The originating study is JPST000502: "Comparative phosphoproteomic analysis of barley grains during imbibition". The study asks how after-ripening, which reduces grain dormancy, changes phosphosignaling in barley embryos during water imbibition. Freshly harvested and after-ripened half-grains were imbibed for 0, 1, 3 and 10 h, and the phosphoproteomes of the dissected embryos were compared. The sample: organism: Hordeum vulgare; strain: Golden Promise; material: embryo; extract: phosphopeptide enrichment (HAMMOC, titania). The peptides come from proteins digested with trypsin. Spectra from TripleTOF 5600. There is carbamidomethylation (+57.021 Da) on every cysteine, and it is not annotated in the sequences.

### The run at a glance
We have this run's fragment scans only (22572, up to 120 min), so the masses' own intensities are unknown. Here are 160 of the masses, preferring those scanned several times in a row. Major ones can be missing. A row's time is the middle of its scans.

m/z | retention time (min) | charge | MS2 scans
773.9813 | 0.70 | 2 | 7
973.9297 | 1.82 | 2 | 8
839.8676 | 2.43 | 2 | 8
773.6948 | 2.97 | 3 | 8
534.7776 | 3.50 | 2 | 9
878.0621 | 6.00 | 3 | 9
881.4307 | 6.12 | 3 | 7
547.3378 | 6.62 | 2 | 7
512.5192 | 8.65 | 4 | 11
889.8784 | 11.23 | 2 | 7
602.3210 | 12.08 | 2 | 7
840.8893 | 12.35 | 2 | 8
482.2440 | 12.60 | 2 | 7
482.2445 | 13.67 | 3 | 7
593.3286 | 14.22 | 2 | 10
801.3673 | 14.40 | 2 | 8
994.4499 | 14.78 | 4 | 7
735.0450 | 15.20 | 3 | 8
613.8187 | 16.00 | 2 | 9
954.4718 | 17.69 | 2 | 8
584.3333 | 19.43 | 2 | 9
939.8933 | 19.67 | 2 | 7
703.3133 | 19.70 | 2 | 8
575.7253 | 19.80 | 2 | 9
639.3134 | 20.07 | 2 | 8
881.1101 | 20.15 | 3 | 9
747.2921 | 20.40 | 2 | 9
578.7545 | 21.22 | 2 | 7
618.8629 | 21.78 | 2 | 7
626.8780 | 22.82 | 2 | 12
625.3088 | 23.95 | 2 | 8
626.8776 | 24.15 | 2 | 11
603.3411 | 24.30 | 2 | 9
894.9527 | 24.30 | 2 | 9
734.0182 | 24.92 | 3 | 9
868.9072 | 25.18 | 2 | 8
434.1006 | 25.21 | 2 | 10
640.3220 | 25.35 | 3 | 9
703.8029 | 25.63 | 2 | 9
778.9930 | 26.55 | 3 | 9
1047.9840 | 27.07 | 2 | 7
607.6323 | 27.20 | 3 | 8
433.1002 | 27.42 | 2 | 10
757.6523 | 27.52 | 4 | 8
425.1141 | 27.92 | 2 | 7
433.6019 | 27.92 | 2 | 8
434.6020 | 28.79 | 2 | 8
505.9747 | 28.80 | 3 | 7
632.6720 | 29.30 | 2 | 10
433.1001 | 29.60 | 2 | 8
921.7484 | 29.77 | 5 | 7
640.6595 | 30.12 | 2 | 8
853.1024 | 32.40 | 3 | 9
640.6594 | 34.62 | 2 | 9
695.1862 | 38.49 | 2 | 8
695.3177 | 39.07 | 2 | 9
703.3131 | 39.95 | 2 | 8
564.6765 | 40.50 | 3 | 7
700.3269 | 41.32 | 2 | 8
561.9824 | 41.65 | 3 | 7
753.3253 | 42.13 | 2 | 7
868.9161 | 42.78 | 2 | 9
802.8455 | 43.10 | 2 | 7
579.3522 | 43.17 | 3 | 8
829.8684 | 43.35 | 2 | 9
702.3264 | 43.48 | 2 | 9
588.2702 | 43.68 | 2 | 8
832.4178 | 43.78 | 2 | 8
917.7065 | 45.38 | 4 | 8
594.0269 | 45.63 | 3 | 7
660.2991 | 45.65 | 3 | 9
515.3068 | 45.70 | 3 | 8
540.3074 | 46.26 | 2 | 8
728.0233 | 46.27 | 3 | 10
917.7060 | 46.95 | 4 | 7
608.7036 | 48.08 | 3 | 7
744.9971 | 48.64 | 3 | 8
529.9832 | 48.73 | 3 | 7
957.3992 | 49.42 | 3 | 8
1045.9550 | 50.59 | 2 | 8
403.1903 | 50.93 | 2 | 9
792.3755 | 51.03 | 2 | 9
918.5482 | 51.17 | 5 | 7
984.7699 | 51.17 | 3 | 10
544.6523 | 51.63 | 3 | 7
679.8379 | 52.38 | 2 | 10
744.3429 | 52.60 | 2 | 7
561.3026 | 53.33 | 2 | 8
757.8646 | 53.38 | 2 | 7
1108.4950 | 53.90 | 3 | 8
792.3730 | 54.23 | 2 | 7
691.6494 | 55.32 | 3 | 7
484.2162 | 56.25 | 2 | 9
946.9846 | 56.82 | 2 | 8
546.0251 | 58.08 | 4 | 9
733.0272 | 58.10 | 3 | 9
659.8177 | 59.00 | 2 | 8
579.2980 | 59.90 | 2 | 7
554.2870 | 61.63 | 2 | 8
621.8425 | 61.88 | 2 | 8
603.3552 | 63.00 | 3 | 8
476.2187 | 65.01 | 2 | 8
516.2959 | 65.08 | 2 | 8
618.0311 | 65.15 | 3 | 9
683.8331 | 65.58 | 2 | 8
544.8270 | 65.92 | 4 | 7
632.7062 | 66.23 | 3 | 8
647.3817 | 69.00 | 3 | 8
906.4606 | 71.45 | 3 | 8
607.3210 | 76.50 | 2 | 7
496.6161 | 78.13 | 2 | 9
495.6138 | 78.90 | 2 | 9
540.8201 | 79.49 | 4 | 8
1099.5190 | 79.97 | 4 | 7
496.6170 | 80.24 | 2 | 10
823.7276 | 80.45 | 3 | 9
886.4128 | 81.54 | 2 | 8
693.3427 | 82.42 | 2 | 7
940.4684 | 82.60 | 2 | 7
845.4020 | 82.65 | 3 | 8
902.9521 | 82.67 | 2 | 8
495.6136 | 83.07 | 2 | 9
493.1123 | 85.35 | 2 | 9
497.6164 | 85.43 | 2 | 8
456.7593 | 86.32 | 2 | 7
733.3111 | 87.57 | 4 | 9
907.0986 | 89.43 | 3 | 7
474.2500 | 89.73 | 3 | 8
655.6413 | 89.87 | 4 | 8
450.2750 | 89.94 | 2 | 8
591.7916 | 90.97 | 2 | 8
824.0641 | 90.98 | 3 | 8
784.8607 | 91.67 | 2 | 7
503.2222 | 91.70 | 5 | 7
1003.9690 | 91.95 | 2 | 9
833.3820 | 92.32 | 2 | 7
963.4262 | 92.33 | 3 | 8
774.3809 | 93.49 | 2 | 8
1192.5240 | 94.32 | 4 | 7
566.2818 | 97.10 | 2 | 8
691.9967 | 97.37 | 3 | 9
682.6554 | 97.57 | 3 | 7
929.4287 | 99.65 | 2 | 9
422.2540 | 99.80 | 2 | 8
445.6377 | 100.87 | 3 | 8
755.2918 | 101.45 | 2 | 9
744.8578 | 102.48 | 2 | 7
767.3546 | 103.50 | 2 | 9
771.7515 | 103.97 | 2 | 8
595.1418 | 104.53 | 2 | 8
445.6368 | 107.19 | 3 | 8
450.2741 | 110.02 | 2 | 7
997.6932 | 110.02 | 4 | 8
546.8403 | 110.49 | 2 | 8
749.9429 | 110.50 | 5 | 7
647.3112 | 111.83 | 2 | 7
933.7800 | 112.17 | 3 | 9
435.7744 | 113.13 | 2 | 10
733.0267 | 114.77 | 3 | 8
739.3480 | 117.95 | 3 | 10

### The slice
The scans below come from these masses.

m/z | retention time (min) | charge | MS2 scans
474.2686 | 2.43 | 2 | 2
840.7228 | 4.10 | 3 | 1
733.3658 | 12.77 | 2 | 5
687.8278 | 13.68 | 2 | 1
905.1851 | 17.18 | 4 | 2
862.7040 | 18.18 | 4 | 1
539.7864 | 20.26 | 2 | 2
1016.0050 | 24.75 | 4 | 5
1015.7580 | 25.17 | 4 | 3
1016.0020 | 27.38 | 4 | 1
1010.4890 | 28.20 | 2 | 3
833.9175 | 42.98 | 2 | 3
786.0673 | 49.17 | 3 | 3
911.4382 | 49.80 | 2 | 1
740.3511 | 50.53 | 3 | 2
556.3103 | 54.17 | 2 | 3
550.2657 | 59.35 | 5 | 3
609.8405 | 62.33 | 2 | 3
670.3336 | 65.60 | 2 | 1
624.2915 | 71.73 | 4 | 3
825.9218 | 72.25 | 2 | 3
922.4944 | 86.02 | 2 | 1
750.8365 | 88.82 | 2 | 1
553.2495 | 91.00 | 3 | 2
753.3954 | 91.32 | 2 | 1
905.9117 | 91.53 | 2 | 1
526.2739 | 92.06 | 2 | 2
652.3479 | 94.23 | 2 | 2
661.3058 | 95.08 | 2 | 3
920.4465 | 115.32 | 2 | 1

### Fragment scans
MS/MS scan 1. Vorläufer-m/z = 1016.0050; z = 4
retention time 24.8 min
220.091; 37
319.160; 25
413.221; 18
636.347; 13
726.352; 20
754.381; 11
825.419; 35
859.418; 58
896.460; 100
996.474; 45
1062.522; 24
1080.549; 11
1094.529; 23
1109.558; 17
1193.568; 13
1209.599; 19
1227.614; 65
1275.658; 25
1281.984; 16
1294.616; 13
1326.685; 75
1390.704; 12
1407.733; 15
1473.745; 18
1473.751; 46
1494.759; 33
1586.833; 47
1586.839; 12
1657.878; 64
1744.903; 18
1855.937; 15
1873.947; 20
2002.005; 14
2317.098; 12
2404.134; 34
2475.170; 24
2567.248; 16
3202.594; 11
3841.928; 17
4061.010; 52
Assignment: RAGQPSEVAPSFVFLASEQDSSYISGQILHPN[Deamidated]GGTIVNS
Conf.: high, 90%
Competing matches: none close
Fragment assignments:
* 220.091 = y2
* 319.160 = y3
* 413.221 = b4
* 726.352 = b7
* 825.419 = b8
* 859.418 = y9
* 896.460 = b9
* 996.474 = y10
* 1062.522 = b11-H2O
* 1080.549 = b11
* 1094.529 = y21^2+
* 1109.558 = y11
* 1193.568 = y23-H2O^2+
* 1209.599 = b12-H2O
* 1227.614 = b12
* 1294.616 = y25^2+
* 1326.685 = b13
* 1390.704 = y14-NH3
* 1407.733 = y14
* 1473.751 = b14
* 1494.759 = y15
* 1586.833 = b15
* 1657.878 = b16
* 1744.903 = b17
* 1855.937 = b18-H2O
* 1873.947 = b18
* 2002.005 = b19
* 2317.098 = y22
* 2404.134 = y23
* 2475.170 = y24
* 2567.248 = b24
* 3202.594 = b30
* 3841.928 = b37
* 4061.010 = prec

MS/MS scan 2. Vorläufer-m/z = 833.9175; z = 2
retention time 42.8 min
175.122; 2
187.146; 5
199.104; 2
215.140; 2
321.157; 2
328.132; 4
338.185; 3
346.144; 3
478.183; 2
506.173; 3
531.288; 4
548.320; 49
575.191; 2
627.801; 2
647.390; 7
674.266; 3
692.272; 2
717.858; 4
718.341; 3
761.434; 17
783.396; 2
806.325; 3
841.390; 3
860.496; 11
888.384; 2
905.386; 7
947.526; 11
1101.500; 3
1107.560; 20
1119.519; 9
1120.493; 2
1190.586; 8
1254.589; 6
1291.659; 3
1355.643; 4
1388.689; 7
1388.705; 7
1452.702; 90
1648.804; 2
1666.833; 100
Assignment: TLPTM[Oxidation]CSVNVPLYR
Conf.: very high, 99%
Competing matches: none close
Fragment assignments:
* 175.122 = y1
* 187.146 = a2
* 215.140 = b2
* 321.157 = y2-NH3
* 328.132 = internal PTM[Oxidation]-H2O
* 338.185 = y2
* 346.144 = internal PTM[Oxidation]
* 506.173 = internal PTM[Oxidation]C
* 531.288 = y4-NH3
* 548.320 = y4
* 627.801 = y10^2+
* 647.390 = y5
* 692.272 = internal PTM[Oxidation]CSV
* 717.858 = y12-H2O^2+
* 718.341 = y12-NH3^2+
* 761.434 = y6
* 783.396 = y13^2+
* 860.496 = y7
* 888.384 = b8-H2O
* 947.526 = y8
* 1101.500 = b10-H2O
* 1107.560 = y9
* 1119.519 = b10
* 1254.589 = y10
* 1355.643 = y11
* 1388.705 = y12-CH4SO
* 1452.702 = y12
* 1666.833 = prec

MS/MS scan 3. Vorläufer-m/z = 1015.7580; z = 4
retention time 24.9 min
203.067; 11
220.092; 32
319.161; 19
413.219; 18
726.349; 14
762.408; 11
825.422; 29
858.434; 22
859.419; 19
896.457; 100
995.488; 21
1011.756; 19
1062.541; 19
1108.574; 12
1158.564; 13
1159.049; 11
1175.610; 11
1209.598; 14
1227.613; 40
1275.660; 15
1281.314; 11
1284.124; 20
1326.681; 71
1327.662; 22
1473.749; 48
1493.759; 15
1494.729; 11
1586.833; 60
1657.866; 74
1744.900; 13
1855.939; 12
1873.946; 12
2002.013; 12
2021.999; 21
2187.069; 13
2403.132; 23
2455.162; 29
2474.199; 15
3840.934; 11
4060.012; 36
Relative to scan 1, the neutral mass is about 0.99 Da lighter. Shared peaks include scan 1's b14, b15, b16, b17, b18, b19, y2 and y3. Shifted by that mass: scan 1's b37 to 3840.934, y9 to 858.434, y10 to 995.488, y11 to 1108.574, y15 to 1493.759.
Assignment: RAGQPSEVAPSFVFLASEQDSSYISGQILHPNGGTIVNS
Conf.: very high, 99%
Competing matches: none close
Fragment assignments:
* 203.067 = y2-NH3
* 220.092 = y2
* 319.161 = y3
* 413.219 = b4
* 726.349 = b7
* 825.422 = b8
* 858.434 = y9
* 896.457 = b9
* 995.488 = y10
* 1062.541 = b11-H2O
* 1108.574 = y11
* 1158.564 = y22^2+
* 1209.598 = b12-H2O
* 1227.613 = b12
* 1284.124 = b24^2+
* 1326.681 = b13
* 1473.749 = b14
* 1493.759 = y15
* 1586.833 = b15
* 1657.866 = b16
* 1744.900 = b17
* 1855.939 = b18-H2O
* 1873.946 = b18
* 2002.013 = b19
* 2187.069 = y21
* 2403.132 = y23
* 2474.199 = y24
* 3840.934 = b37
* 4060.012 = prec

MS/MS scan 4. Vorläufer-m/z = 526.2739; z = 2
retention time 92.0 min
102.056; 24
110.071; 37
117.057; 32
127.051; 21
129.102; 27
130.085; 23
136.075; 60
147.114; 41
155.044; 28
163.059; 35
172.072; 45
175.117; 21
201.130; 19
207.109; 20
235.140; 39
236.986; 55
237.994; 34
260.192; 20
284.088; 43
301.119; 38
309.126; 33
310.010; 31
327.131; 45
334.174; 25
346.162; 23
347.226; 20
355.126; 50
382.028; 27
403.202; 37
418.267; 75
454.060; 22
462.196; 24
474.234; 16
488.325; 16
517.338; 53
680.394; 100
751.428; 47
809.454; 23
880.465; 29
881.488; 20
Assignment: GNEAYVASIK
Conf.: very high, 99%
Competing matches: none close
Fragment assignments:
* 102.056 = E immonium
* 129.102 = y1-H2O
* 130.085 = y1-NH3
* 136.075 = Y immonium
* 147.114 = y1
* 155.044 = b2-NH3
* 172.072 = b2
* 260.192 = y2
* 284.088 = b3-NH3
* 301.119 = b3
* 334.174 = internal AYV
* 347.226 = y3
* 355.126 = b4-NH3
* 418.267 = y4
* 517.338 = y5
* 680.394 = y6
* 751.428 = y7
* 880.465 = y8

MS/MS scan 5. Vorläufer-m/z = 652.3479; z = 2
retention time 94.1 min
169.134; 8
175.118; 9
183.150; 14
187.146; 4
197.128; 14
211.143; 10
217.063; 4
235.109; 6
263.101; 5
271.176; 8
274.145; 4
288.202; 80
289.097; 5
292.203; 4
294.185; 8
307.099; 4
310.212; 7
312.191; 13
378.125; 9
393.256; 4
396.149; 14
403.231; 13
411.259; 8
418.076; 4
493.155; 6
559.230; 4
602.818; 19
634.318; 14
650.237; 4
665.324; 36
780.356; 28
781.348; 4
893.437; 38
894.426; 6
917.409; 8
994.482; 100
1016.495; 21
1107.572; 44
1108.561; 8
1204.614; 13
Assignment: VPITLDFDDIR
Conf.: very high, 99%
Competing matches: none close
Fragment assignments:
* 169.134 = a2
* 175.118 = y1
* 183.150 = internal PI-CO
* 197.128 = b2
* 211.143 = internal PI
* 235.109 = internal DF-CO
* 263.101 = internal DF
* 271.176 = y2-NH3
* 288.202 = y2
* 292.203 = b3-H2O
* 310.212 = b3
* 312.191 = internal PIT
* 393.256 = b4-H2O
* 403.231 = y3
* 411.259 = b4
* 493.155 = internal DFDD
* 602.818 = y10^2+
* 665.324 = y5
* 780.356 = y6
* 893.437 = y7
* 994.482 = y8
* 1016.495 = b9
* 1107.572 = y9
* 1204.614 = y10

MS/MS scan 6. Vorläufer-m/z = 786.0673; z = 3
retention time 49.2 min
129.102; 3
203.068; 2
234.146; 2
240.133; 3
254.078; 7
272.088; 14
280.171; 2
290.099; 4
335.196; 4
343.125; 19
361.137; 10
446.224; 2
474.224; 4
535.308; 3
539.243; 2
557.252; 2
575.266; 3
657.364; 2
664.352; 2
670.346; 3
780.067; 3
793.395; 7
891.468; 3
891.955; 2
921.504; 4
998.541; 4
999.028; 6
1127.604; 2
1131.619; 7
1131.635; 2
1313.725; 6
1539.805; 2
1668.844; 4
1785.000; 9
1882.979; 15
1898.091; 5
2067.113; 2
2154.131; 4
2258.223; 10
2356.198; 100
Assignment: DSSAITIEKLS[Phospho]PLKEETVTSK
Conf.: very high, 99%
Competing matches: none close
Fragment assignments:
* 129.102 = y1-H2O
* 203.068 = b2
* 234.146 = y2
* 272.088 = b3-H2O
* 290.099 = b3
* 335.196 = y3
* 343.125 = b4-H2O
* 361.137 = b4
* 446.224 = a5
* 474.224 = b5
* 535.308 = y5
* 557.252 = b6-H2O
* 575.266 = b6
* 657.364 = y12-H3PO4^2+
* 664.352 = y6
* 670.346 = b7-H2O
* 780.067 = prec-H2O^3+
* 793.395 = y7
* 891.468 = y15^2+
* 921.504 = y8
* 998.541 = y17^2+
* 1127.604 = b11-H3PO4
* 1131.619 = y10
* 1313.725 = y12-H3PO4
* 1539.805 = y13
* 1668.844 = y14
* 1785.000 = y16-H3PO4
* 1882.979 = y16
* 1898.091 = y17-H3PO4
* 2067.113 = y18
* 2154.131 = y19
* 2356.198 = prec

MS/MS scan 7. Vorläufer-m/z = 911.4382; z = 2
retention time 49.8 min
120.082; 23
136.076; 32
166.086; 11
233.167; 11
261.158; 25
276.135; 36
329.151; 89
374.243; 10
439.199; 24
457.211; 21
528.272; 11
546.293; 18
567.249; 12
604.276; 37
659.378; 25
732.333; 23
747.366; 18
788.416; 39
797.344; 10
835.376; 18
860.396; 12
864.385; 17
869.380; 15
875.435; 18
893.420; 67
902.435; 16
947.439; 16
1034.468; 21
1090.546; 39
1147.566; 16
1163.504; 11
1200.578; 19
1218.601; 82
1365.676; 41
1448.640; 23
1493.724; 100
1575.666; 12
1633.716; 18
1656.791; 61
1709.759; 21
Assignment: FLIGDIESSQGAFQYF
Conf.: very high, 99%
Competing matches: none close
Fragment assignments:
* 120.082 = F immonium
* 136.076 = Y immonium
* 166.086 = y1
* 233.167 = a2
* 261.158 = b2
* 276.135 = internal FQ
* 329.151 = y2
* 374.243 = b3
* 439.199 = y3-H2O
* 457.211 = y3
* 528.272 = b5-H2O
* 546.293 = b5
* 604.276 = y4
* 659.378 = b6
* 732.333 = y6
* 788.416 = b7
* 860.396 = y7
* 902.435 = prec-H2O^2+
* 947.439 = y8
* 1034.468 = y9
* 1090.546 = b10
* 1147.566 = b11
* 1163.504 = y10
* 1200.578 = b12-H2O
* 1218.601 = b12
* 1365.676 = b13
* 1448.640 = y13
* 1493.724 = b14
* 1656.791 = b15

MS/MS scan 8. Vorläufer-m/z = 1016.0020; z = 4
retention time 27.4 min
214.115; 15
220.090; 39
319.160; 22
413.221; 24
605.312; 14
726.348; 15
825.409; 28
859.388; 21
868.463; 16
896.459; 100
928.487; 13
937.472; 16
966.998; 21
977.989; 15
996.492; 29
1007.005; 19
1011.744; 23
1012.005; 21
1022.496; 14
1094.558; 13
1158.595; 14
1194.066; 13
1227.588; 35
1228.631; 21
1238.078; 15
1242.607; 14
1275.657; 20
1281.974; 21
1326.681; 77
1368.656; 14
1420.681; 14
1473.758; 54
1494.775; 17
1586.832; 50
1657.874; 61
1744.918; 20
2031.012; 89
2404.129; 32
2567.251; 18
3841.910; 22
Same precursor as scan 1, but 3 min later. The peaks in common include that scan's b17, b24, b37, y2, y3, y10, y15 and y23.
Assignment: RAGQPSEVAPSFVFLASEQDSSYISGQILHPN[Deamidated]GGTIVNS
Conf.: high, 85%
Competing matches: none close
Fragment assignments:
* 220.090 = y2
* 319.160 = y3
* 413.221 = b4
* 605.312 = b12-H2O^2+
* 726.348 = b7
* 825.409 = b8
* 868.463 = a9
* 896.459 = b9
* 928.487 = b18-H2O^2+
* 937.472 = b18^2+
* 996.492 = y10
* 1011.744 = prec-NH3^4+
* 1194.066 = y23-NH3^2+
* 1227.588 = b12
* 1238.078 = y24^2+
* 1326.681 = b13
* 1473.758 = b14
* 1494.775 = y15
* 1586.832 = b15
* 1657.874 = b16
* 1744.918 = b17
* 2404.129 = y23
* 2567.251 = b24
* 3841.910 = b37

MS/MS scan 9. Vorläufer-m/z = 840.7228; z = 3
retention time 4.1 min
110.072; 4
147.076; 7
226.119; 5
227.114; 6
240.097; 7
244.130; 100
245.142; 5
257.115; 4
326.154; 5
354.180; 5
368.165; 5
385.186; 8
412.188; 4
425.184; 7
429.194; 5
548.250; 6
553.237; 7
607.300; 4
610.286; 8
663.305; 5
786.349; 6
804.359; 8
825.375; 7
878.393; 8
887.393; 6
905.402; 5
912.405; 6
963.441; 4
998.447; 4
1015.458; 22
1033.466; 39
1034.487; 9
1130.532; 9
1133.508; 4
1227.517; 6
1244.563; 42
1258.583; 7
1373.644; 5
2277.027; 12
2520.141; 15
Assignment: QQQGQSFTQPQQQQSQSFGQPQ
Conf.: high, 90%
Competing matches: none close
Fragment assignments:
* 147.076 = y1
* 226.119 = y2-H2O
* 240.097 = b2-NH3
* 244.130 = y2
* 385.186 = b3
* 412.188 = y4-NH3
* 425.184 = b4-NH3
* 553.237 = b5-NH3
* 663.305 = y6
* 786.349 = b7-H2O
* 804.359 = b7
* 878.393 = y8
* 887.393 = b8-H2O
* 905.402 = b8
* 1015.458 = b9-H2O
* 1033.466 = b9
* 1130.532 = b10
* 1244.563 = y11-H2O
* 1258.583 = b11
* 2277.027 = b20
* 2520.141 = prec

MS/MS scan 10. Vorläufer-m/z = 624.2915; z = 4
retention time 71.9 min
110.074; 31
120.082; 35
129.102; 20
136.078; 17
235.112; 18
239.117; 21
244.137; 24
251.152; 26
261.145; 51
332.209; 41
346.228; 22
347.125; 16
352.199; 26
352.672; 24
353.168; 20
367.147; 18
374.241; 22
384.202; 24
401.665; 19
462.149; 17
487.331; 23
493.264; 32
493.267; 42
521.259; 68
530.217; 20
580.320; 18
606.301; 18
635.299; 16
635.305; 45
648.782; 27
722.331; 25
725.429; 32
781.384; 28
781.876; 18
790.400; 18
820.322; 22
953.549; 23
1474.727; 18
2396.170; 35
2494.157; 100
Assignment: RS[Phospho]ASHNSLSGSDDFDLTHLLNK
Conf.: moderate, 65%
Competing matches: RSAS[Phospho]HNSLSGSDDFDLTHLLNK (very low, 25%)
Fragment assignments for the leading candidate:
* 110.074 = H immonium
* 120.082 = F immonium
* 129.102 = y1-H2O
* 347.125 = internal SGSD
* 352.199 = internal LTH
* 367.147 = b6^2+
* 374.241 = y3
* 384.202 = b4-H3PO4
* 487.331 = y4
* 521.259 = y14^3+
* 530.217 = b10-H2O^2+
* 635.299 = b6-H3PO4
* 648.782 = b13-H3PO4^2+
* 722.331 = b7-H3PO4
* 725.429 = y6
* 781.384 = y14^2+
* 820.322 = b7
* 953.549 = y8
* 1474.727 = y13
* 2494.157 = prec

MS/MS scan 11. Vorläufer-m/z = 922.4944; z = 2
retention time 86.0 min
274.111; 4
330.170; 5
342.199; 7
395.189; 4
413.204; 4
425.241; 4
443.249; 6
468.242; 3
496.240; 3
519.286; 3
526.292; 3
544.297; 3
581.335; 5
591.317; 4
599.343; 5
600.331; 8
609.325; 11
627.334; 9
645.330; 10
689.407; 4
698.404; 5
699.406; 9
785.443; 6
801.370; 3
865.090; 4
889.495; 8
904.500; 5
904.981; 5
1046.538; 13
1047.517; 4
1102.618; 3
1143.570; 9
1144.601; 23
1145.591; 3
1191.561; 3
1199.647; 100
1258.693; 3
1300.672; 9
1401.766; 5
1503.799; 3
Assignment: LDLTTTPGGVAEAVTTAAR
Conf.: high, 90%
Competing matches: none close
Fragment assignments:
* 342.199 = b3
* 425.241 = b4-H2O
* 443.249 = b4
* 519.286 = y5
* 526.292 = b5-H2O
* 544.297 = b5
* 591.317 = y13-H2O^2+
* 600.331 = y13^2+
* 627.334 = b6-H2O
* 689.407 = y7
* 1199.647 = y13
* 1300.672 = y14

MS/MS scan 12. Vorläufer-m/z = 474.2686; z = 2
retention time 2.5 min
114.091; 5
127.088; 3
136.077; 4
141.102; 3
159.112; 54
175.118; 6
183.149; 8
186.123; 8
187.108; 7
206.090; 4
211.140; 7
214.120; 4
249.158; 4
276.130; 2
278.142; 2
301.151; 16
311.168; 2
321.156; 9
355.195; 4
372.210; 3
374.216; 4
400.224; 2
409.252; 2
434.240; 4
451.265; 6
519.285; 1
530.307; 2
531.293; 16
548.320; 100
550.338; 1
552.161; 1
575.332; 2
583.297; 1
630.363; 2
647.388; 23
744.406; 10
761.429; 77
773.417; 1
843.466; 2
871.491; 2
Relative to scan 2, the neutral mass is about 719.30 Da lighter. Shared peaks include that scan's y1, y4, y5 and y6. Moved by the same mass: that scan's b10 to 400.224 (b4 here).
Assignment: SVNVPLYR
Conf.: very high, 99%
Competing matches: none close
Fragment assignments:
* 136.077 = Y immonium
* 159.112 = a2
* 175.118 = y1
* 186.123 = internal VN-CO
* 187.108 = b2
* 214.120 = internal VN
* 301.151 = b3
* 321.156 = y2-NH3
* 400.224 = b4
* 434.240 = y3-NH3
* 451.265 = y3
* 530.307 = y4-H2O
* 531.293 = y4-NH3
* 548.320 = y4
* 630.363 = y5-NH3
* 647.388 = y5
* 744.406 = y6-NH3
* 761.429 = y6
* 773.417 = b7
* 843.466 = y7-NH3

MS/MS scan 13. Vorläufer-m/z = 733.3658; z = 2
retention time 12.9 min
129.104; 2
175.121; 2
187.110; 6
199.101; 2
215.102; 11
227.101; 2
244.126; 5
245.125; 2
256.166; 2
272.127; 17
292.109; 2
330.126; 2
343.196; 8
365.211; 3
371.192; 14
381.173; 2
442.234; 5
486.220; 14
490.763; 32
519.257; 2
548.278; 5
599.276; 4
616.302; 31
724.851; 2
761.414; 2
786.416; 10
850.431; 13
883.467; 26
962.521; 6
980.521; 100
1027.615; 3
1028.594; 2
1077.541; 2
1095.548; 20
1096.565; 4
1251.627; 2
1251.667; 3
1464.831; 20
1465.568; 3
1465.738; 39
Assignment: DVGVDPPGIPEQSR
Conf.: very high, 99%
Competing matches: none close
Fragment assignments:
* 175.121 = y1
* 187.110 = a2
* 215.102 = b2
* 227.101 = internal PE
* 244.126 = a3
* 245.125 = y2-NH3
* 256.166 = internal VGV
* 272.127 = b3
* 343.196 = a4
* 371.192 = b4
* 442.234 = y8^2+
* 486.220 = b5
* 490.763 = y9^2+
* 519.257 = y4
* 548.278 = y10^2+
* 599.276 = y5-NH3
* 616.302 = y5
* 724.851 = prec-NH3^2+
* 786.416 = y7
* 850.431 = b9
* 883.467 = y8
* 962.521 = y9-H2O
* 980.521 = y9
* 1077.541 = y10-H2O
* 1095.548 = y10
* 1251.627 = y12
* 1465.738 = prec

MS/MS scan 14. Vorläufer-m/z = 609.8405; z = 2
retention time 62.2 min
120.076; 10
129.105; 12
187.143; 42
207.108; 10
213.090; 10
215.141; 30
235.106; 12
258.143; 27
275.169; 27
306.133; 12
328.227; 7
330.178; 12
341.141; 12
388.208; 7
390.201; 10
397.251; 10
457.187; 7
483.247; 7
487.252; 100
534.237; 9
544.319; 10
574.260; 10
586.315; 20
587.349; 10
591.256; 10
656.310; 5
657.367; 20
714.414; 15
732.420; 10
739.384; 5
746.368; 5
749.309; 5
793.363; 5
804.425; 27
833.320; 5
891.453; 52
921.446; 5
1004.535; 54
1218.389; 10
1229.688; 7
Assignment: TILSFAVPDQK
Conf.: very high, 99%
Competing matches: none close
Fragment assignments:
* 187.143 = a2
* 215.141 = b2
* 235.106 = internal SF
* 258.143 = y2-NH3
* 275.169 = y2
* 328.227 = b3
* 390.201 = y3
* 397.251 = b4-H2O
* 487.252 = y4
* 544.319 = b5-H2O
* 586.315 = y5
* 657.367 = y6
* 714.414 = b7-H2O
* 732.420 = b7
* 804.425 = y7
* 891.453 = y8
* 1004.535 = y9

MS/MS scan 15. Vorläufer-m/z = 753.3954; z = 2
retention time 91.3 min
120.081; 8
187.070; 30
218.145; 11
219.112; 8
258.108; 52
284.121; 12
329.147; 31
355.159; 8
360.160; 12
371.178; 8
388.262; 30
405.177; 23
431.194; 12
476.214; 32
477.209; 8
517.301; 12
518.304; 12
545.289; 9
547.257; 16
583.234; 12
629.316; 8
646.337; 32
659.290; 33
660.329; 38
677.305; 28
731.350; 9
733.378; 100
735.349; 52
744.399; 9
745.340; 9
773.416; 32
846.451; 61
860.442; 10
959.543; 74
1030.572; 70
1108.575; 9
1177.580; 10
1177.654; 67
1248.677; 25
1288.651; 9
Assignment: DAAAFALISEEGIAK
Conf.: very high, 99%
Competing matches: none close
Fragment assignments:
* 120.081 = F immonium
* 187.070 = b2
* 219.112 = internal AF
* 258.108 = b3
* 329.147 = b4
* 388.262 = y4
* 476.214 = b5
* 517.301 = y5
* 547.257 = b6
* 629.316 = y6-NH3
* 646.337 = y6
* 660.329 = b7
* 733.378 = y7
* 744.399 = prec-H2O^2+
* 773.416 = b8
* 846.451 = y8
* 860.442 = b9
* 959.543 = y9
* 1030.572 = y10
* 1177.654 = y11
* 1248.677 = y12
* 1288.651 = b13

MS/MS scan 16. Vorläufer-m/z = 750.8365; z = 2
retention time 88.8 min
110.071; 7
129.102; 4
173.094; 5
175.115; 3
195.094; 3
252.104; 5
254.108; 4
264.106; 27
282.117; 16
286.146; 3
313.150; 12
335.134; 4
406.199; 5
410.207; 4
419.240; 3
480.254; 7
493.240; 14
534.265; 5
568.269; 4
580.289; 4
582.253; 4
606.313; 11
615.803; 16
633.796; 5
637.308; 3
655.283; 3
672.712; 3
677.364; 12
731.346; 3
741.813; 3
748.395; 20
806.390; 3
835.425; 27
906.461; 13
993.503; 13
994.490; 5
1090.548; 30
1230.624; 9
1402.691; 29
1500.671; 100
Assignment: TAAS[Phospho]PSASAALSSSGR
Conf.: very high, 99%
Competing matches: none close
Fragment assignments:
* 173.094 = b2
* 313.150 = b4-H3PO4
* 406.199 = y4
* 410.207 = b5-H3PO4
* 493.240 = y5
* 568.269 = b7-H3PO4
* 580.289 = y13-H3PO4^2+
* 606.313 = y6
* 615.803 = y14-H3PO4^2+
* 677.364 = y7
* 748.395 = y8
* 835.425 = y9
* 906.461 = y10
* 993.503 = y11
* 1090.548 = y12
* 1230.624 = y14-H3PO4
* 1500.671 = prec

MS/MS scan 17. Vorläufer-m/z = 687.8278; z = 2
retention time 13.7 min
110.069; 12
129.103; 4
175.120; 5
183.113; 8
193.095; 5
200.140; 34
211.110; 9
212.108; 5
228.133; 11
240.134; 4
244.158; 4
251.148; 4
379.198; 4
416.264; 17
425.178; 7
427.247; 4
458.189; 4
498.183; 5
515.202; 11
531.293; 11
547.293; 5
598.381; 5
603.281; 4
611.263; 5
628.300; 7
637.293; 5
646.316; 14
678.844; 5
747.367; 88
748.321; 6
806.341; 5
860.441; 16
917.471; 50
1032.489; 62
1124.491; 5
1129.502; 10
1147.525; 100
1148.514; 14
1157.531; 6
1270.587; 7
Assignment: NLDDGITDDQLR
Conf.: very high, 99%
Competing matches: none close
Fragment assignments:
* 175.120 = y1
* 200.140 = a2
* 211.110 = b2-NH3
* 228.133 = b2
* 416.264 = y3
* 458.189 = b4
* 498.183 = b5-NH3
* 515.202 = b5
* 531.293 = y4
* 611.263 = b6-NH3
* 628.300 = b6
* 646.316 = y5
* 747.367 = y6
* 860.441 = y7
* 917.471 = y8
* 1032.489 = y9
* 1129.502 = y10-H2O
* 1147.525 = y10

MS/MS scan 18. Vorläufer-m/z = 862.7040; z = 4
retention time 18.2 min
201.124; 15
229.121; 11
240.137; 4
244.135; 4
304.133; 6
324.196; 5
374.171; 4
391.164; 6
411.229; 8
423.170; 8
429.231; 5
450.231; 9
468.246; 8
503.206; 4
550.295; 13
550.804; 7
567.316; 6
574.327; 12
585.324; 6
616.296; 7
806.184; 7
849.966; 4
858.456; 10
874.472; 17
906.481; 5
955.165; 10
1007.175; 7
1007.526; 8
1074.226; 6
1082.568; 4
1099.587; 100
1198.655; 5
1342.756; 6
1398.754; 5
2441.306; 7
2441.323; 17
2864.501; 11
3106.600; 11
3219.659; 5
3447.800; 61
Assignment: EVLSGVM[Oxidation]FQPFEELKGELSLVPQGKDQSLAR
Conf.: high, 90%
Competing matches: none close
Fragment assignments:
* 201.124 = a2
* 229.121 = b2
* 304.133 = internal GVM[Oxidation]
* 324.196 = b3-H2O
* 374.171 = internal PFE
* 391.164 = internal SGVM[Oxidation]
* 411.229 = b4-H2O
* 423.170 = internal M[Oxidation]FQ
* 429.231 = b4
* 468.246 = b5-H2O
* 550.295 = y10^2+
* 567.316 = b6-H2O
* 574.327 = y5
* 585.324 = b6
* 616.296 = internal PFEEL
* 858.456 = prec-NH3^4+
* 874.472 = y8
* 955.165 = y25^3+
* 1007.175 = y27^3+
* 1082.568 = y10-NH3
* 1099.587 = y10
* 1198.655 = y11
* 1398.754 = y13
* 2441.306 = y22
* 3106.600 = y28
* 3219.659 = y29

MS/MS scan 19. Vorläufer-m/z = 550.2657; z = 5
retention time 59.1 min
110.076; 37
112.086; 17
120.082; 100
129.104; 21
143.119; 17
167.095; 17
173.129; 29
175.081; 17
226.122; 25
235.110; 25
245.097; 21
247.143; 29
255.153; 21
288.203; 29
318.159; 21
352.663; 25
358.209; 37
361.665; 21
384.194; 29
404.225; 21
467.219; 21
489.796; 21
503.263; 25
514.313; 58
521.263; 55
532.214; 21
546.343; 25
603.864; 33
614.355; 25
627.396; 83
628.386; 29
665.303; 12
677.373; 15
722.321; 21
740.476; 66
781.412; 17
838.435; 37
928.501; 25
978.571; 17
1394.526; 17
Assignment: RSAS[Phospho]HNSLSGSDDFDLTHLLNKPR
Conf.: low, 45%
Competing matches: RS[Phospho]ASHNSLSGSDDFDLTHLLNKPR (low, 40%); RSASHNS[Phospho]LSGSDDFDLTHLLNKPR (very low, 5%)
Fragment assignments for the leading candidate:
* 112.086 = R-NH3 immonium
* 120.082 = F immonium
* 245.097 = b6^3+
* 318.159 = b6-H3PO4^2+
* 361.665 = b7-H3PO4^2+
* 384.194 = b4-H3PO4
* 489.796 = y8^2+
* 514.313 = y4
* 521.263 = b5-H3PO4
* 546.343 = y9^2+
* 627.396 = y5
* 677.373 = y11^2+
* 722.321 = b7-H3PO4
* 740.476 = y6
* 978.571 = y8
* 1394.526 = b13

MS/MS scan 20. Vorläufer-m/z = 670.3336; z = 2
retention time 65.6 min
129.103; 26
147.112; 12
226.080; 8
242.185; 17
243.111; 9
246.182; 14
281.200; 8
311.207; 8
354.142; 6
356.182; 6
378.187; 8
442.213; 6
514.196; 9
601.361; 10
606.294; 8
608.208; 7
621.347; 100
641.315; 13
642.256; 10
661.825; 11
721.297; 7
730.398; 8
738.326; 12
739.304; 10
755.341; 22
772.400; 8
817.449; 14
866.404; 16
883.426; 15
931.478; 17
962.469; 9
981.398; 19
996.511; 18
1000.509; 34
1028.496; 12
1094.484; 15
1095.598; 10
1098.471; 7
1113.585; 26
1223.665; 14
Assignment: KIS[Phospho]NSENQLVK
Conf.: very high, 98%
Competing matches: none close
Fragment assignments:
* 129.103 = y1-H2O
* 147.112 = y1
* 242.185 = b2
* 246.182 = y2
* 311.207 = b3-H3PO4
* 378.187 = b7-H3PO4^2+
* 442.213 = b8-H3PO4^2+
* 601.361 = y5
* 606.294 = y10^2+
* 621.347 = prec-H3PO4^2+
* 641.315 = b6-H3PO4
* 661.825 = prec-NH3^2+
* 721.297 = b6-H2O
* 730.398 = y6
* 739.304 = b6
* 817.449 = y7
* 883.426 = b8-H3PO4
* 931.478 = y8
* 981.398 = b8
* 996.511 = b9-H3PO4
* 1000.509 = y9-H3PO4
* 1094.484 = b9
* 1095.598 = b10-H3PO4
* 1098.471 = y9
* 1113.585 = y10-H3PO4

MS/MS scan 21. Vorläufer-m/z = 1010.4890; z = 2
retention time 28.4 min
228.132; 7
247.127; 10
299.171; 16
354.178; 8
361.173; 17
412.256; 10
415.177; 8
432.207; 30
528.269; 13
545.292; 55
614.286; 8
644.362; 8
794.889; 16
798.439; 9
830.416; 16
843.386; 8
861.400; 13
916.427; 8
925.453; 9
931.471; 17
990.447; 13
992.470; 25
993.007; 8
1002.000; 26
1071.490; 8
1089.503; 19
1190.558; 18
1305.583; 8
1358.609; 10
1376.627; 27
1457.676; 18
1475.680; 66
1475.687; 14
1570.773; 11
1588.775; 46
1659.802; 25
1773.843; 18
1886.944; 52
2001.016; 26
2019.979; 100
Assignment: DLGGTSTTQEVTDAVIANLD
Conf.: very high, 99%
Competing matches: none close
Fragment assignments:
* 247.127 = y2
* 299.171 = internal IAN
* 361.173 = y3
* 412.256 = internal IANL
* 415.177 = y4-NH3
* 432.207 = y4
* 528.269 = y5-NH3
* 545.292 = y5
* 614.286 = b7-H2O
* 644.362 = y6
* 830.416 = y8
* 843.386 = b9-H2O
* 861.400 = b9
* 931.471 = y9
* 990.447 = b10
* 1071.490 = b11-H2O
* 1089.503 = b11
* 1190.558 = b12
* 1305.583 = b13
* 1358.609 = b14-H2O
* 1376.627 = b14
* 1457.676 = b15-H2O
* 1475.687 = b15
* 1570.773 = b16-H2O
* 1588.775 = b16
* 1659.802 = b17
* 1773.843 = b18
* 1886.944 = b19
* 2019.979 = prec

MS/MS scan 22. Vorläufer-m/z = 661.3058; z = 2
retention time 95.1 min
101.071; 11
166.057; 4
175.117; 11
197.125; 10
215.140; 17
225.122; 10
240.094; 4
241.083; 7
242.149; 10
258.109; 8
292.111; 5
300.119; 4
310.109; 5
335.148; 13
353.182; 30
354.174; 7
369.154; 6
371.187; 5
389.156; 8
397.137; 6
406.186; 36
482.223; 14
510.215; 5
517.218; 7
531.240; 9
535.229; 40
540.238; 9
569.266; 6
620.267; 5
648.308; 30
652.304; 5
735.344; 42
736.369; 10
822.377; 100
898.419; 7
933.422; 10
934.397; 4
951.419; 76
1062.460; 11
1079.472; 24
Assignment: ELQESSLEACR
Conf.: very high, 99%
Competing matches: none close
Fragment assignments:
* 101.071 = Q immonium
* 175.117 = y1
* 215.140 = a2
* 225.122 = b2-H2O
* 242.149 = internal LQ
* 258.109 = internal QE
* 335.148 = y2
* 353.182 = b3-H2O
* 371.187 = b3
* 389.156 = y3-NH3
* 406.186 = y3
* 482.223 = b4-H2O
* 517.218 = y4-H2O
* 531.240 = y9-H2O^2+
* 535.229 = y4
* 540.238 = y9^2+
* 569.266 = b5-H2O
* 648.308 = y5
* 652.304 = prec-H2O^2+
* 735.344 = y6
* 822.377 = y7
* 898.419 = b8-H2O
* 933.422 = y8-H2O
* 934.397 = y8-NH3
* 951.419 = y8
* 1062.460 = y9-NH3
* 1079.472 = y9

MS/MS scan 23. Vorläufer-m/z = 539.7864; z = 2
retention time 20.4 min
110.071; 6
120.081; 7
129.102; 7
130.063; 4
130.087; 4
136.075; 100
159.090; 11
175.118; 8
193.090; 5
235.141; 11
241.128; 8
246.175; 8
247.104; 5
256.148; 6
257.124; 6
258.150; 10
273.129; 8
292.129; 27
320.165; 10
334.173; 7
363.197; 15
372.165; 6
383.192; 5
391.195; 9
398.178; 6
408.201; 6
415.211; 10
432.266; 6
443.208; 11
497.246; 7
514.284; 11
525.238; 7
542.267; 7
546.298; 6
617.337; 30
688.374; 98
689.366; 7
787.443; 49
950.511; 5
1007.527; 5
Assignment: AGYVAANWVK
Conf.: very high, 99%
Competing matches: none close
Fragment assignments:
* 129.102 = y1-H2O
* 130.087 = y1-NH3
* 136.075 = Y immonium
* 159.090 = W immonium
* 257.124 = internal AAN
* 292.129 = b3
* 334.173 = internal YVA
* 372.165 = internal ANW
* 391.195 = b4
* 546.298 = y4
* 617.337 = y5
* 688.374 = y6
* 787.443 = y7
* 950.511 = y8
* 1007.527 = y9

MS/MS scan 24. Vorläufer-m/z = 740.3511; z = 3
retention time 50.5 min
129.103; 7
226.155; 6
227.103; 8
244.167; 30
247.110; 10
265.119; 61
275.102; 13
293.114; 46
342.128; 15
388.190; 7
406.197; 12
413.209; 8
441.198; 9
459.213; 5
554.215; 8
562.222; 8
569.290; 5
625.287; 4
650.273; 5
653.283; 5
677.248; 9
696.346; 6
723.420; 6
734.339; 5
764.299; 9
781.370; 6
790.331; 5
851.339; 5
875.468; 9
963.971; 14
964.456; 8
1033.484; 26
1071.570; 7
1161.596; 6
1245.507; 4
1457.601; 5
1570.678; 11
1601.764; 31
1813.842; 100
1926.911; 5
Assignment: EYIPDPEDVKPEGYDDIPK
Conf.: high, 90%
Competing matches: none close
Fragment assignments:
* 129.103 = y1-H2O
* 226.155 = y2-H2O
* 227.103 = internal PE
* 244.167 = y2
* 265.119 = a2
* 275.102 = b2-H2O
* 293.114 = b2
* 342.128 = internal DPE
* 388.190 = b3-H2O
* 406.197 = b3
* 441.198 = internal PEDV
* 569.290 = y5-H2O
* 734.339 = prec-H2O^3+
* 963.971 = y17^2+
* 1033.484 = y9
* 1161.596 = y10
* 1601.764 = y14
* 1813.842 = y16
* 1926.911 = y17

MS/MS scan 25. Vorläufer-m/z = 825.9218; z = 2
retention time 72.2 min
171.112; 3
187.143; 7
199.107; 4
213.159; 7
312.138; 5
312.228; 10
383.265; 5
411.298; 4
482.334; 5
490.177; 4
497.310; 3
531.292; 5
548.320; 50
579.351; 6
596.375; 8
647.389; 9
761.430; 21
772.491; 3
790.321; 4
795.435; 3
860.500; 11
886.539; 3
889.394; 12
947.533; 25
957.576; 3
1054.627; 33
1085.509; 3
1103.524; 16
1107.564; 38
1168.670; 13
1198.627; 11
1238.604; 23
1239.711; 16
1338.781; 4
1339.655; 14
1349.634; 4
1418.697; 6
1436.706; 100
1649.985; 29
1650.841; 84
Compared with scan 2, the neutral mass is about 15.99 Da lighter. Shared peaks include that scan's y4, y5, y6, y7, y8 and y9. Moved by the same mass: that scan's b10 to 1103.524, y10 to 1238.604, y11 to 1339.655, y12 to 1436.706.
Assignment: TLPTMCSVNVPLYR
Conf.: very high, 99%
Competing matches: none close
Fragment assignments:
* 171.112 = internal PT-CO
* 187.143 = a2
* 199.107 = internal PT
* 490.177 = internal PTMC
* 531.292 = y4-NH3
* 548.320 = y4
* 647.389 = y5
* 761.430 = y6
* 860.500 = y7
* 947.533 = y8
* 1085.509 = b10-H2O
* 1103.524 = b10
* 1107.564 = y9
* 1238.604 = y10
* 1339.655 = y11
* 1418.697 = y12-H2O
* 1436.706 = y12
* 1650.841 = prec
Probably mixed in: VLVVANPANTNALILK [z=2] - b2 213.159, b3 312.228, b4 411.298, b5 482.334, b6 596.375, y7 772.491, y8 886.539, y9 957.576, y10 1054.627, y11 1168.670, y12 1239.711, y13 1338.781

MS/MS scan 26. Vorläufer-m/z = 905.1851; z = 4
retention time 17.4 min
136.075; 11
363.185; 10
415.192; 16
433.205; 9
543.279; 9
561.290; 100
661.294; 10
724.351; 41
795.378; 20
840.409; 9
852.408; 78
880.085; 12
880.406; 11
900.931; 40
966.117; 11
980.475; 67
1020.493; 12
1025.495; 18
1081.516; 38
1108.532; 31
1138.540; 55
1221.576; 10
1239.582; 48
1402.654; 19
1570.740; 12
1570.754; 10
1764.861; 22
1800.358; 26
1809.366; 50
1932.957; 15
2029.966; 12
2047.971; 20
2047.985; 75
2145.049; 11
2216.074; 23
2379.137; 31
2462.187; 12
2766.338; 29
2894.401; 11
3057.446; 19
Assignment: HGTAHTGPHGHHRPAAAAPADPAYTGTGAGAYPTTDK
Conf.: high, 90%
Competing matches: none close
Fragment assignments:
* 136.075 = Y immonium
* 363.185 = y3
* 543.279 = y5-H2O
* 561.290 = y5
* 724.351 = y6
* 795.378 = y7
* 852.408 = y8
* 880.085 = b27^3+
* 900.931 = prec-NH3^4+
* 980.475 = y10
* 1081.516 = y11
* 1108.532 = b23^2+
* 1138.540 = y12
* 1221.576 = y13-H2O
* 1239.582 = y13
* 1402.654 = y14
* 1570.740 = y16
* 1764.861 = b18
* 1809.366 = prec^2+
* 1932.957 = b20
* 2029.966 = b21-H2O
* 2047.971 = b21
* 2145.049 = b22
* 2216.074 = b23
* 2379.137 = b24
* 2462.187 = b25-H2O
* 2766.338 = b29
* 2894.401 = b31
* 3057.446 = b32

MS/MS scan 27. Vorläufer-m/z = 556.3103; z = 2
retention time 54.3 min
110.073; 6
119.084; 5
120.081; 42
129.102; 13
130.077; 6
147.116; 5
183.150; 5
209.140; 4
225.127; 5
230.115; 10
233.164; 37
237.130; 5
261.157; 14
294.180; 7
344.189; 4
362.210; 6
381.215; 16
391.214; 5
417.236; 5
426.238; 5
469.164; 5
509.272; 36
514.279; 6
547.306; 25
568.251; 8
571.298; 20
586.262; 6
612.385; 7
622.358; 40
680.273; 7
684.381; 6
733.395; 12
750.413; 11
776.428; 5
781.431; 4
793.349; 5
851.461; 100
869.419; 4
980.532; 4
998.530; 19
Assignment: LFTQLGASFK
Conf.: very high, 99%
Competing matches: none close
Fragment assignments:
* 120.081 = F immonium
* 129.102 = y1-H2O
* 147.116 = y1
* 230.115 = internal TQ
* 233.164 = a2
* 261.157 = b2
* 294.180 = y2
* 362.210 = b3
* 381.215 = y3
* 417.236 = y8-H2O^2+
* 426.238 = y8^2+
* 509.272 = y5
* 547.306 = prec-H2O^2+
* 622.358 = y6
* 733.395 = y7-NH3
* 750.413 = y7
* 851.461 = y8
* 980.532 = y9-H2O
* 998.530 = y9

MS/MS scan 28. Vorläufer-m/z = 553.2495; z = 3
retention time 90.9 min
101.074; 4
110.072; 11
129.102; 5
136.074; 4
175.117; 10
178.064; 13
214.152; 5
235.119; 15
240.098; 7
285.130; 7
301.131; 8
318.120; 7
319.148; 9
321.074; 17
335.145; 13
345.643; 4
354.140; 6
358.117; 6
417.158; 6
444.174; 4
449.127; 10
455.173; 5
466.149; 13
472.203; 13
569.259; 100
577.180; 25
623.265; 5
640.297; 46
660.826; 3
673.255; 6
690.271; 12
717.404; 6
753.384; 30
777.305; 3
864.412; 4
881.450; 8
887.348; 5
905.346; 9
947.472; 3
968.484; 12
Assignment: CCQQLSQIAPHCR
Conf.: very high, 99%
Competing matches: none close
Fragment assignments:
* 110.072 = H immonium
* 175.117 = y1
* 235.119 = internal PH
* 285.130 = y4^2+
* 318.120 = y2-NH3
* 321.074 = b2
* 335.145 = y2
* 449.127 = b3
* 455.173 = y3-NH3
* 472.203 = y3
* 569.259 = y4
* 577.180 = b4
* 623.265 = y5-NH3
* 640.297 = y5
* 660.826 = y11-NH3^2+
* 673.255 = b5-NH3
* 690.271 = b5
* 753.384 = y6
* 777.305 = b6
* 864.412 = y7-NH3
* 881.450 = y7
* 887.348 = b7-H2O
* 905.346 = b7
* 968.484 = y8

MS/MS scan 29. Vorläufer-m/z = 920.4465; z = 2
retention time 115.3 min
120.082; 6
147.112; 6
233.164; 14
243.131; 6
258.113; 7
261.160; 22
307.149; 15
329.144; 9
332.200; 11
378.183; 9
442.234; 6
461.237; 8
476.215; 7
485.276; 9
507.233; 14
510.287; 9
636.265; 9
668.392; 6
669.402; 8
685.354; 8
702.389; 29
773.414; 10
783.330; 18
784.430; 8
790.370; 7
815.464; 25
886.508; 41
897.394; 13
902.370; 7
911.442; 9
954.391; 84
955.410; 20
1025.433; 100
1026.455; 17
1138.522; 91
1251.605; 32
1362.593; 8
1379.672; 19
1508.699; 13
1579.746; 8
Assignment: FLAEQLLAGNFEEACK
Conf.: very high, 99%
Competing matches: none close
Fragment assignments:
* 120.082 = F immonium
* 147.112 = y1
* 233.164 = a2
* 261.160 = b2
* 307.149 = y2
* 329.144 = internal AEQ
* 332.200 = b3
* 378.183 = y3
* 442.234 = internal LAEQ
* 461.237 = b4
* 507.233 = y4
* 636.265 = y5
* 685.354 = b6-NH3
* 702.389 = b6
* 783.330 = y6
* 790.370 = y14^2+
* 815.464 = b7
* 886.508 = b8
* 897.394 = y7
* 911.442 = prec-H2O^2+
* 954.391 = y8
* 1025.433 = y9
* 1138.522 = y10
* 1251.605 = y11
* 1379.672 = y12
* 1508.699 = y13
* 1579.746 = y14

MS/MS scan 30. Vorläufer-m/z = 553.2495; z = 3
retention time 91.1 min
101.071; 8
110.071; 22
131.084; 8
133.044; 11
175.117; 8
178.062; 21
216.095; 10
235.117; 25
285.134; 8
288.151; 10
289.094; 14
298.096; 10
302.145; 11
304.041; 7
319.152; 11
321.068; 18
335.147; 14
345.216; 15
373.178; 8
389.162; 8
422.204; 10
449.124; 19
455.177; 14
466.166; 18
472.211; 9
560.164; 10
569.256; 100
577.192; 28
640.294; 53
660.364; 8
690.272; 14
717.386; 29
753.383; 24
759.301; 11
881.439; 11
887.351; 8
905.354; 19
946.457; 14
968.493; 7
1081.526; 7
Same precursor as scan 28 and at about the same time. The peaks in common include that scan's y1, y2, y3, y4, y4^2+, y5, y6 and y7.
Assignment: CCQQLSQIAPHCR
Conf.: very high, 99%
Competing matches: none close
Fragment assignments:
* 101.071 = Q immonium
* 110.071 = H immonium
* 133.044 = a1
* 175.117 = y1
* 216.095 = internal SQ
* 235.117 = internal PH
* 285.134 = y4^2+
* 289.094 = internal CQ
* 298.096 = internal HC
* 321.068 = b2
* 335.147 = y2
* 449.124 = b3
* 455.177 = y3-NH3
* 472.211 = y3
* 560.164 = b4-NH3
* 569.256 = y4
* 577.192 = b4
* 640.294 = y5
* 690.272 = b5
* 753.383 = y6
* 759.301 = b6-H2O
* 881.439 = y7
* 887.351 = b7-H2O
* 905.354 = b7

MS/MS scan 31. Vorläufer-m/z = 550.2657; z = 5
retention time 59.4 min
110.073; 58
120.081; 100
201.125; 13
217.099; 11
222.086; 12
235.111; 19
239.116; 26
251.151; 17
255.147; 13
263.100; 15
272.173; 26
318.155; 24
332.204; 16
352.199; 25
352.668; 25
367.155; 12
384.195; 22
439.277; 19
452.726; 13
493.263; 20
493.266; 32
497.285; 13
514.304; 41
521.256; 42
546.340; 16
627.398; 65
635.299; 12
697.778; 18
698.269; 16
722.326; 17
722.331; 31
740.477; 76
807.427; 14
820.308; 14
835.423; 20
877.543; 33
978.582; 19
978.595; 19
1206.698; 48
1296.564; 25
Assignment: RSAS[Phospho]HNSLSGSDDFDLTHLLNKPR
Conf.: low, 50%
Competing matches: RS[Phospho]ASHNSLSGSDDFDLTHLLNKPR (low, 45%)
Fragment assignments for the leading candidate:
* 110.073 = H immonium
* 120.081 = F immonium
* 201.125 = internal SL
* 239.116 = internal TH
* 251.151 = internal HL
* 255.147 = y2-NH3
* 272.173 = y2
* 318.155 = b6-H3PO4^2+
* 352.199 = internal LTH
* 384.195 = b4-H3PO4
* 439.277 = y7^2+
* 497.285 = y4-NH3
* 514.304 = y4
* 521.256 = b5-H3PO4
* 546.340 = y9^2+
* 627.398 = y5
* 635.299 = b6-H3PO4
* 697.778 = b13^2+
* 722.326 = b14-H3PO4^2+
* 722.331 = b7-H3PO4
* 740.477 = y6
* 820.308 = b7
* 835.423 = b8-H3PO4
* 877.543 = y7
* 978.582 = y8
* 1206.698 = y10
* 1296.564 = b13-H3PO4

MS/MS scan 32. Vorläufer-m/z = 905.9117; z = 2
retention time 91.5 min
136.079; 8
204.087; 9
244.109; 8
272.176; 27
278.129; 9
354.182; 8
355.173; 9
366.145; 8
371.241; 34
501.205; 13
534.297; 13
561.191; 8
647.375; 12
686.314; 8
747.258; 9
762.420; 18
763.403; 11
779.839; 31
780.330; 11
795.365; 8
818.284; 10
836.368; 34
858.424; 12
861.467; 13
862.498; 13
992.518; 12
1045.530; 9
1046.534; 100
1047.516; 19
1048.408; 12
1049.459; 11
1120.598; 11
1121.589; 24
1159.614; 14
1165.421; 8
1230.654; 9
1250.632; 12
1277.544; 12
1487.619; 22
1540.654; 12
Assignment: MQN[Deamidated]EEGQMVDLYVPR at M+1
Conf.: moderate, 65%
Competing matches: MQ[Deamidated]NEEGQMVDLYVPR at M+1 (very low, 25%)
Fragment assignments for the leading candidate:
* 272.176 = y2
* 371.241 = y3
* 534.297 = y4
* 647.375 = y5
* 762.420 = y6
* 818.284 = b7
* 861.467 = y7
* 992.518 = y8
* 1048.408 = b9
* 1120.598 = y9
* 1159.614 = y10-H2O

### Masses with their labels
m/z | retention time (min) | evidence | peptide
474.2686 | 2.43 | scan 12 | SVNVPLYR
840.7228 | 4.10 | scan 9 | QQQGQSFTQPQQQQSQSFGQPQ
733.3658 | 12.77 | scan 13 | DVGVDPPGIPEQSR
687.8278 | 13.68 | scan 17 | NLDDGITDDQLR
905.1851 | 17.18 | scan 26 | HGTAHTGPHGHHRPAAAAPADPAYTGTGAGAYPTTDK
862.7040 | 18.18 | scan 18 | EVLSGVM[Oxidation]FQPFEELKGELSLVPQGKDQSLAR
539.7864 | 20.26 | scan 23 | AGYVAANWVK
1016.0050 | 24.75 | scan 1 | RAGQPSEVAPSFVFLASEQDSSYISGQILHPN[Deamidated]GGTIVNS
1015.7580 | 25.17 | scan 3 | RAGQPSEVAPSFVFLASEQDSSYISGQILHPNGGTIVNS
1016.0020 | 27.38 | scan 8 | RAGQPSEVAPSFVFLASEQDSSYISGQILHPN[Deamidated]GGTIVNS
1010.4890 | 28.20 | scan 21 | DLGGTSTTQEVTDAVIANLD
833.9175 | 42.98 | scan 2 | TLPTM[Oxidation]CSVNVPLYR
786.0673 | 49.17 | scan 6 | DSSAITIEKLS[Phospho]PLKEETVTSK
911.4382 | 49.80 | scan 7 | FLIGDIESSQGAFQYF
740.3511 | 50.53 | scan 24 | EYIPDPEDVKPEGYDDIPK
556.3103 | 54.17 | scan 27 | LFTQLGASFK
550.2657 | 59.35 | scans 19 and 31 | RSAS[Phospho]HNSLSGSDDFDLTHLLNKPR (site uncertain)
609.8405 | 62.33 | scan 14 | TILSFAVPDQK
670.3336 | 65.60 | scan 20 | KIS[Phospho]NSENQLVK
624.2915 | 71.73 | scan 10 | RS[Phospho]ASHNSLSGSDDFDLTHLLNK (site uncertain)
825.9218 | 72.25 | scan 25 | TLPTMCSVNVPLYR
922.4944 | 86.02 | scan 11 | LDLTTTPGGVAEAVTTAAR
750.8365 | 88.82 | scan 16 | TAAS[Phospho]PSASAALSSSGR
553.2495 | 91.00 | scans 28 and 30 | CCQQLSQIAPHCR
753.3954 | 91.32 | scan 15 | DAAAFALISEEGIAK
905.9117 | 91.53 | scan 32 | MQN[Deamidated]EEGQMVDLYVPR at M+1 (uncertain)
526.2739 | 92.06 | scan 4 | GNEAYVASIK
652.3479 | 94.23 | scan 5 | VPITLDFDDIR
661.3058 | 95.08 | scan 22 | ELQESSLEACR
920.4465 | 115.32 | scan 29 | FLAEQLLAGNFEEACK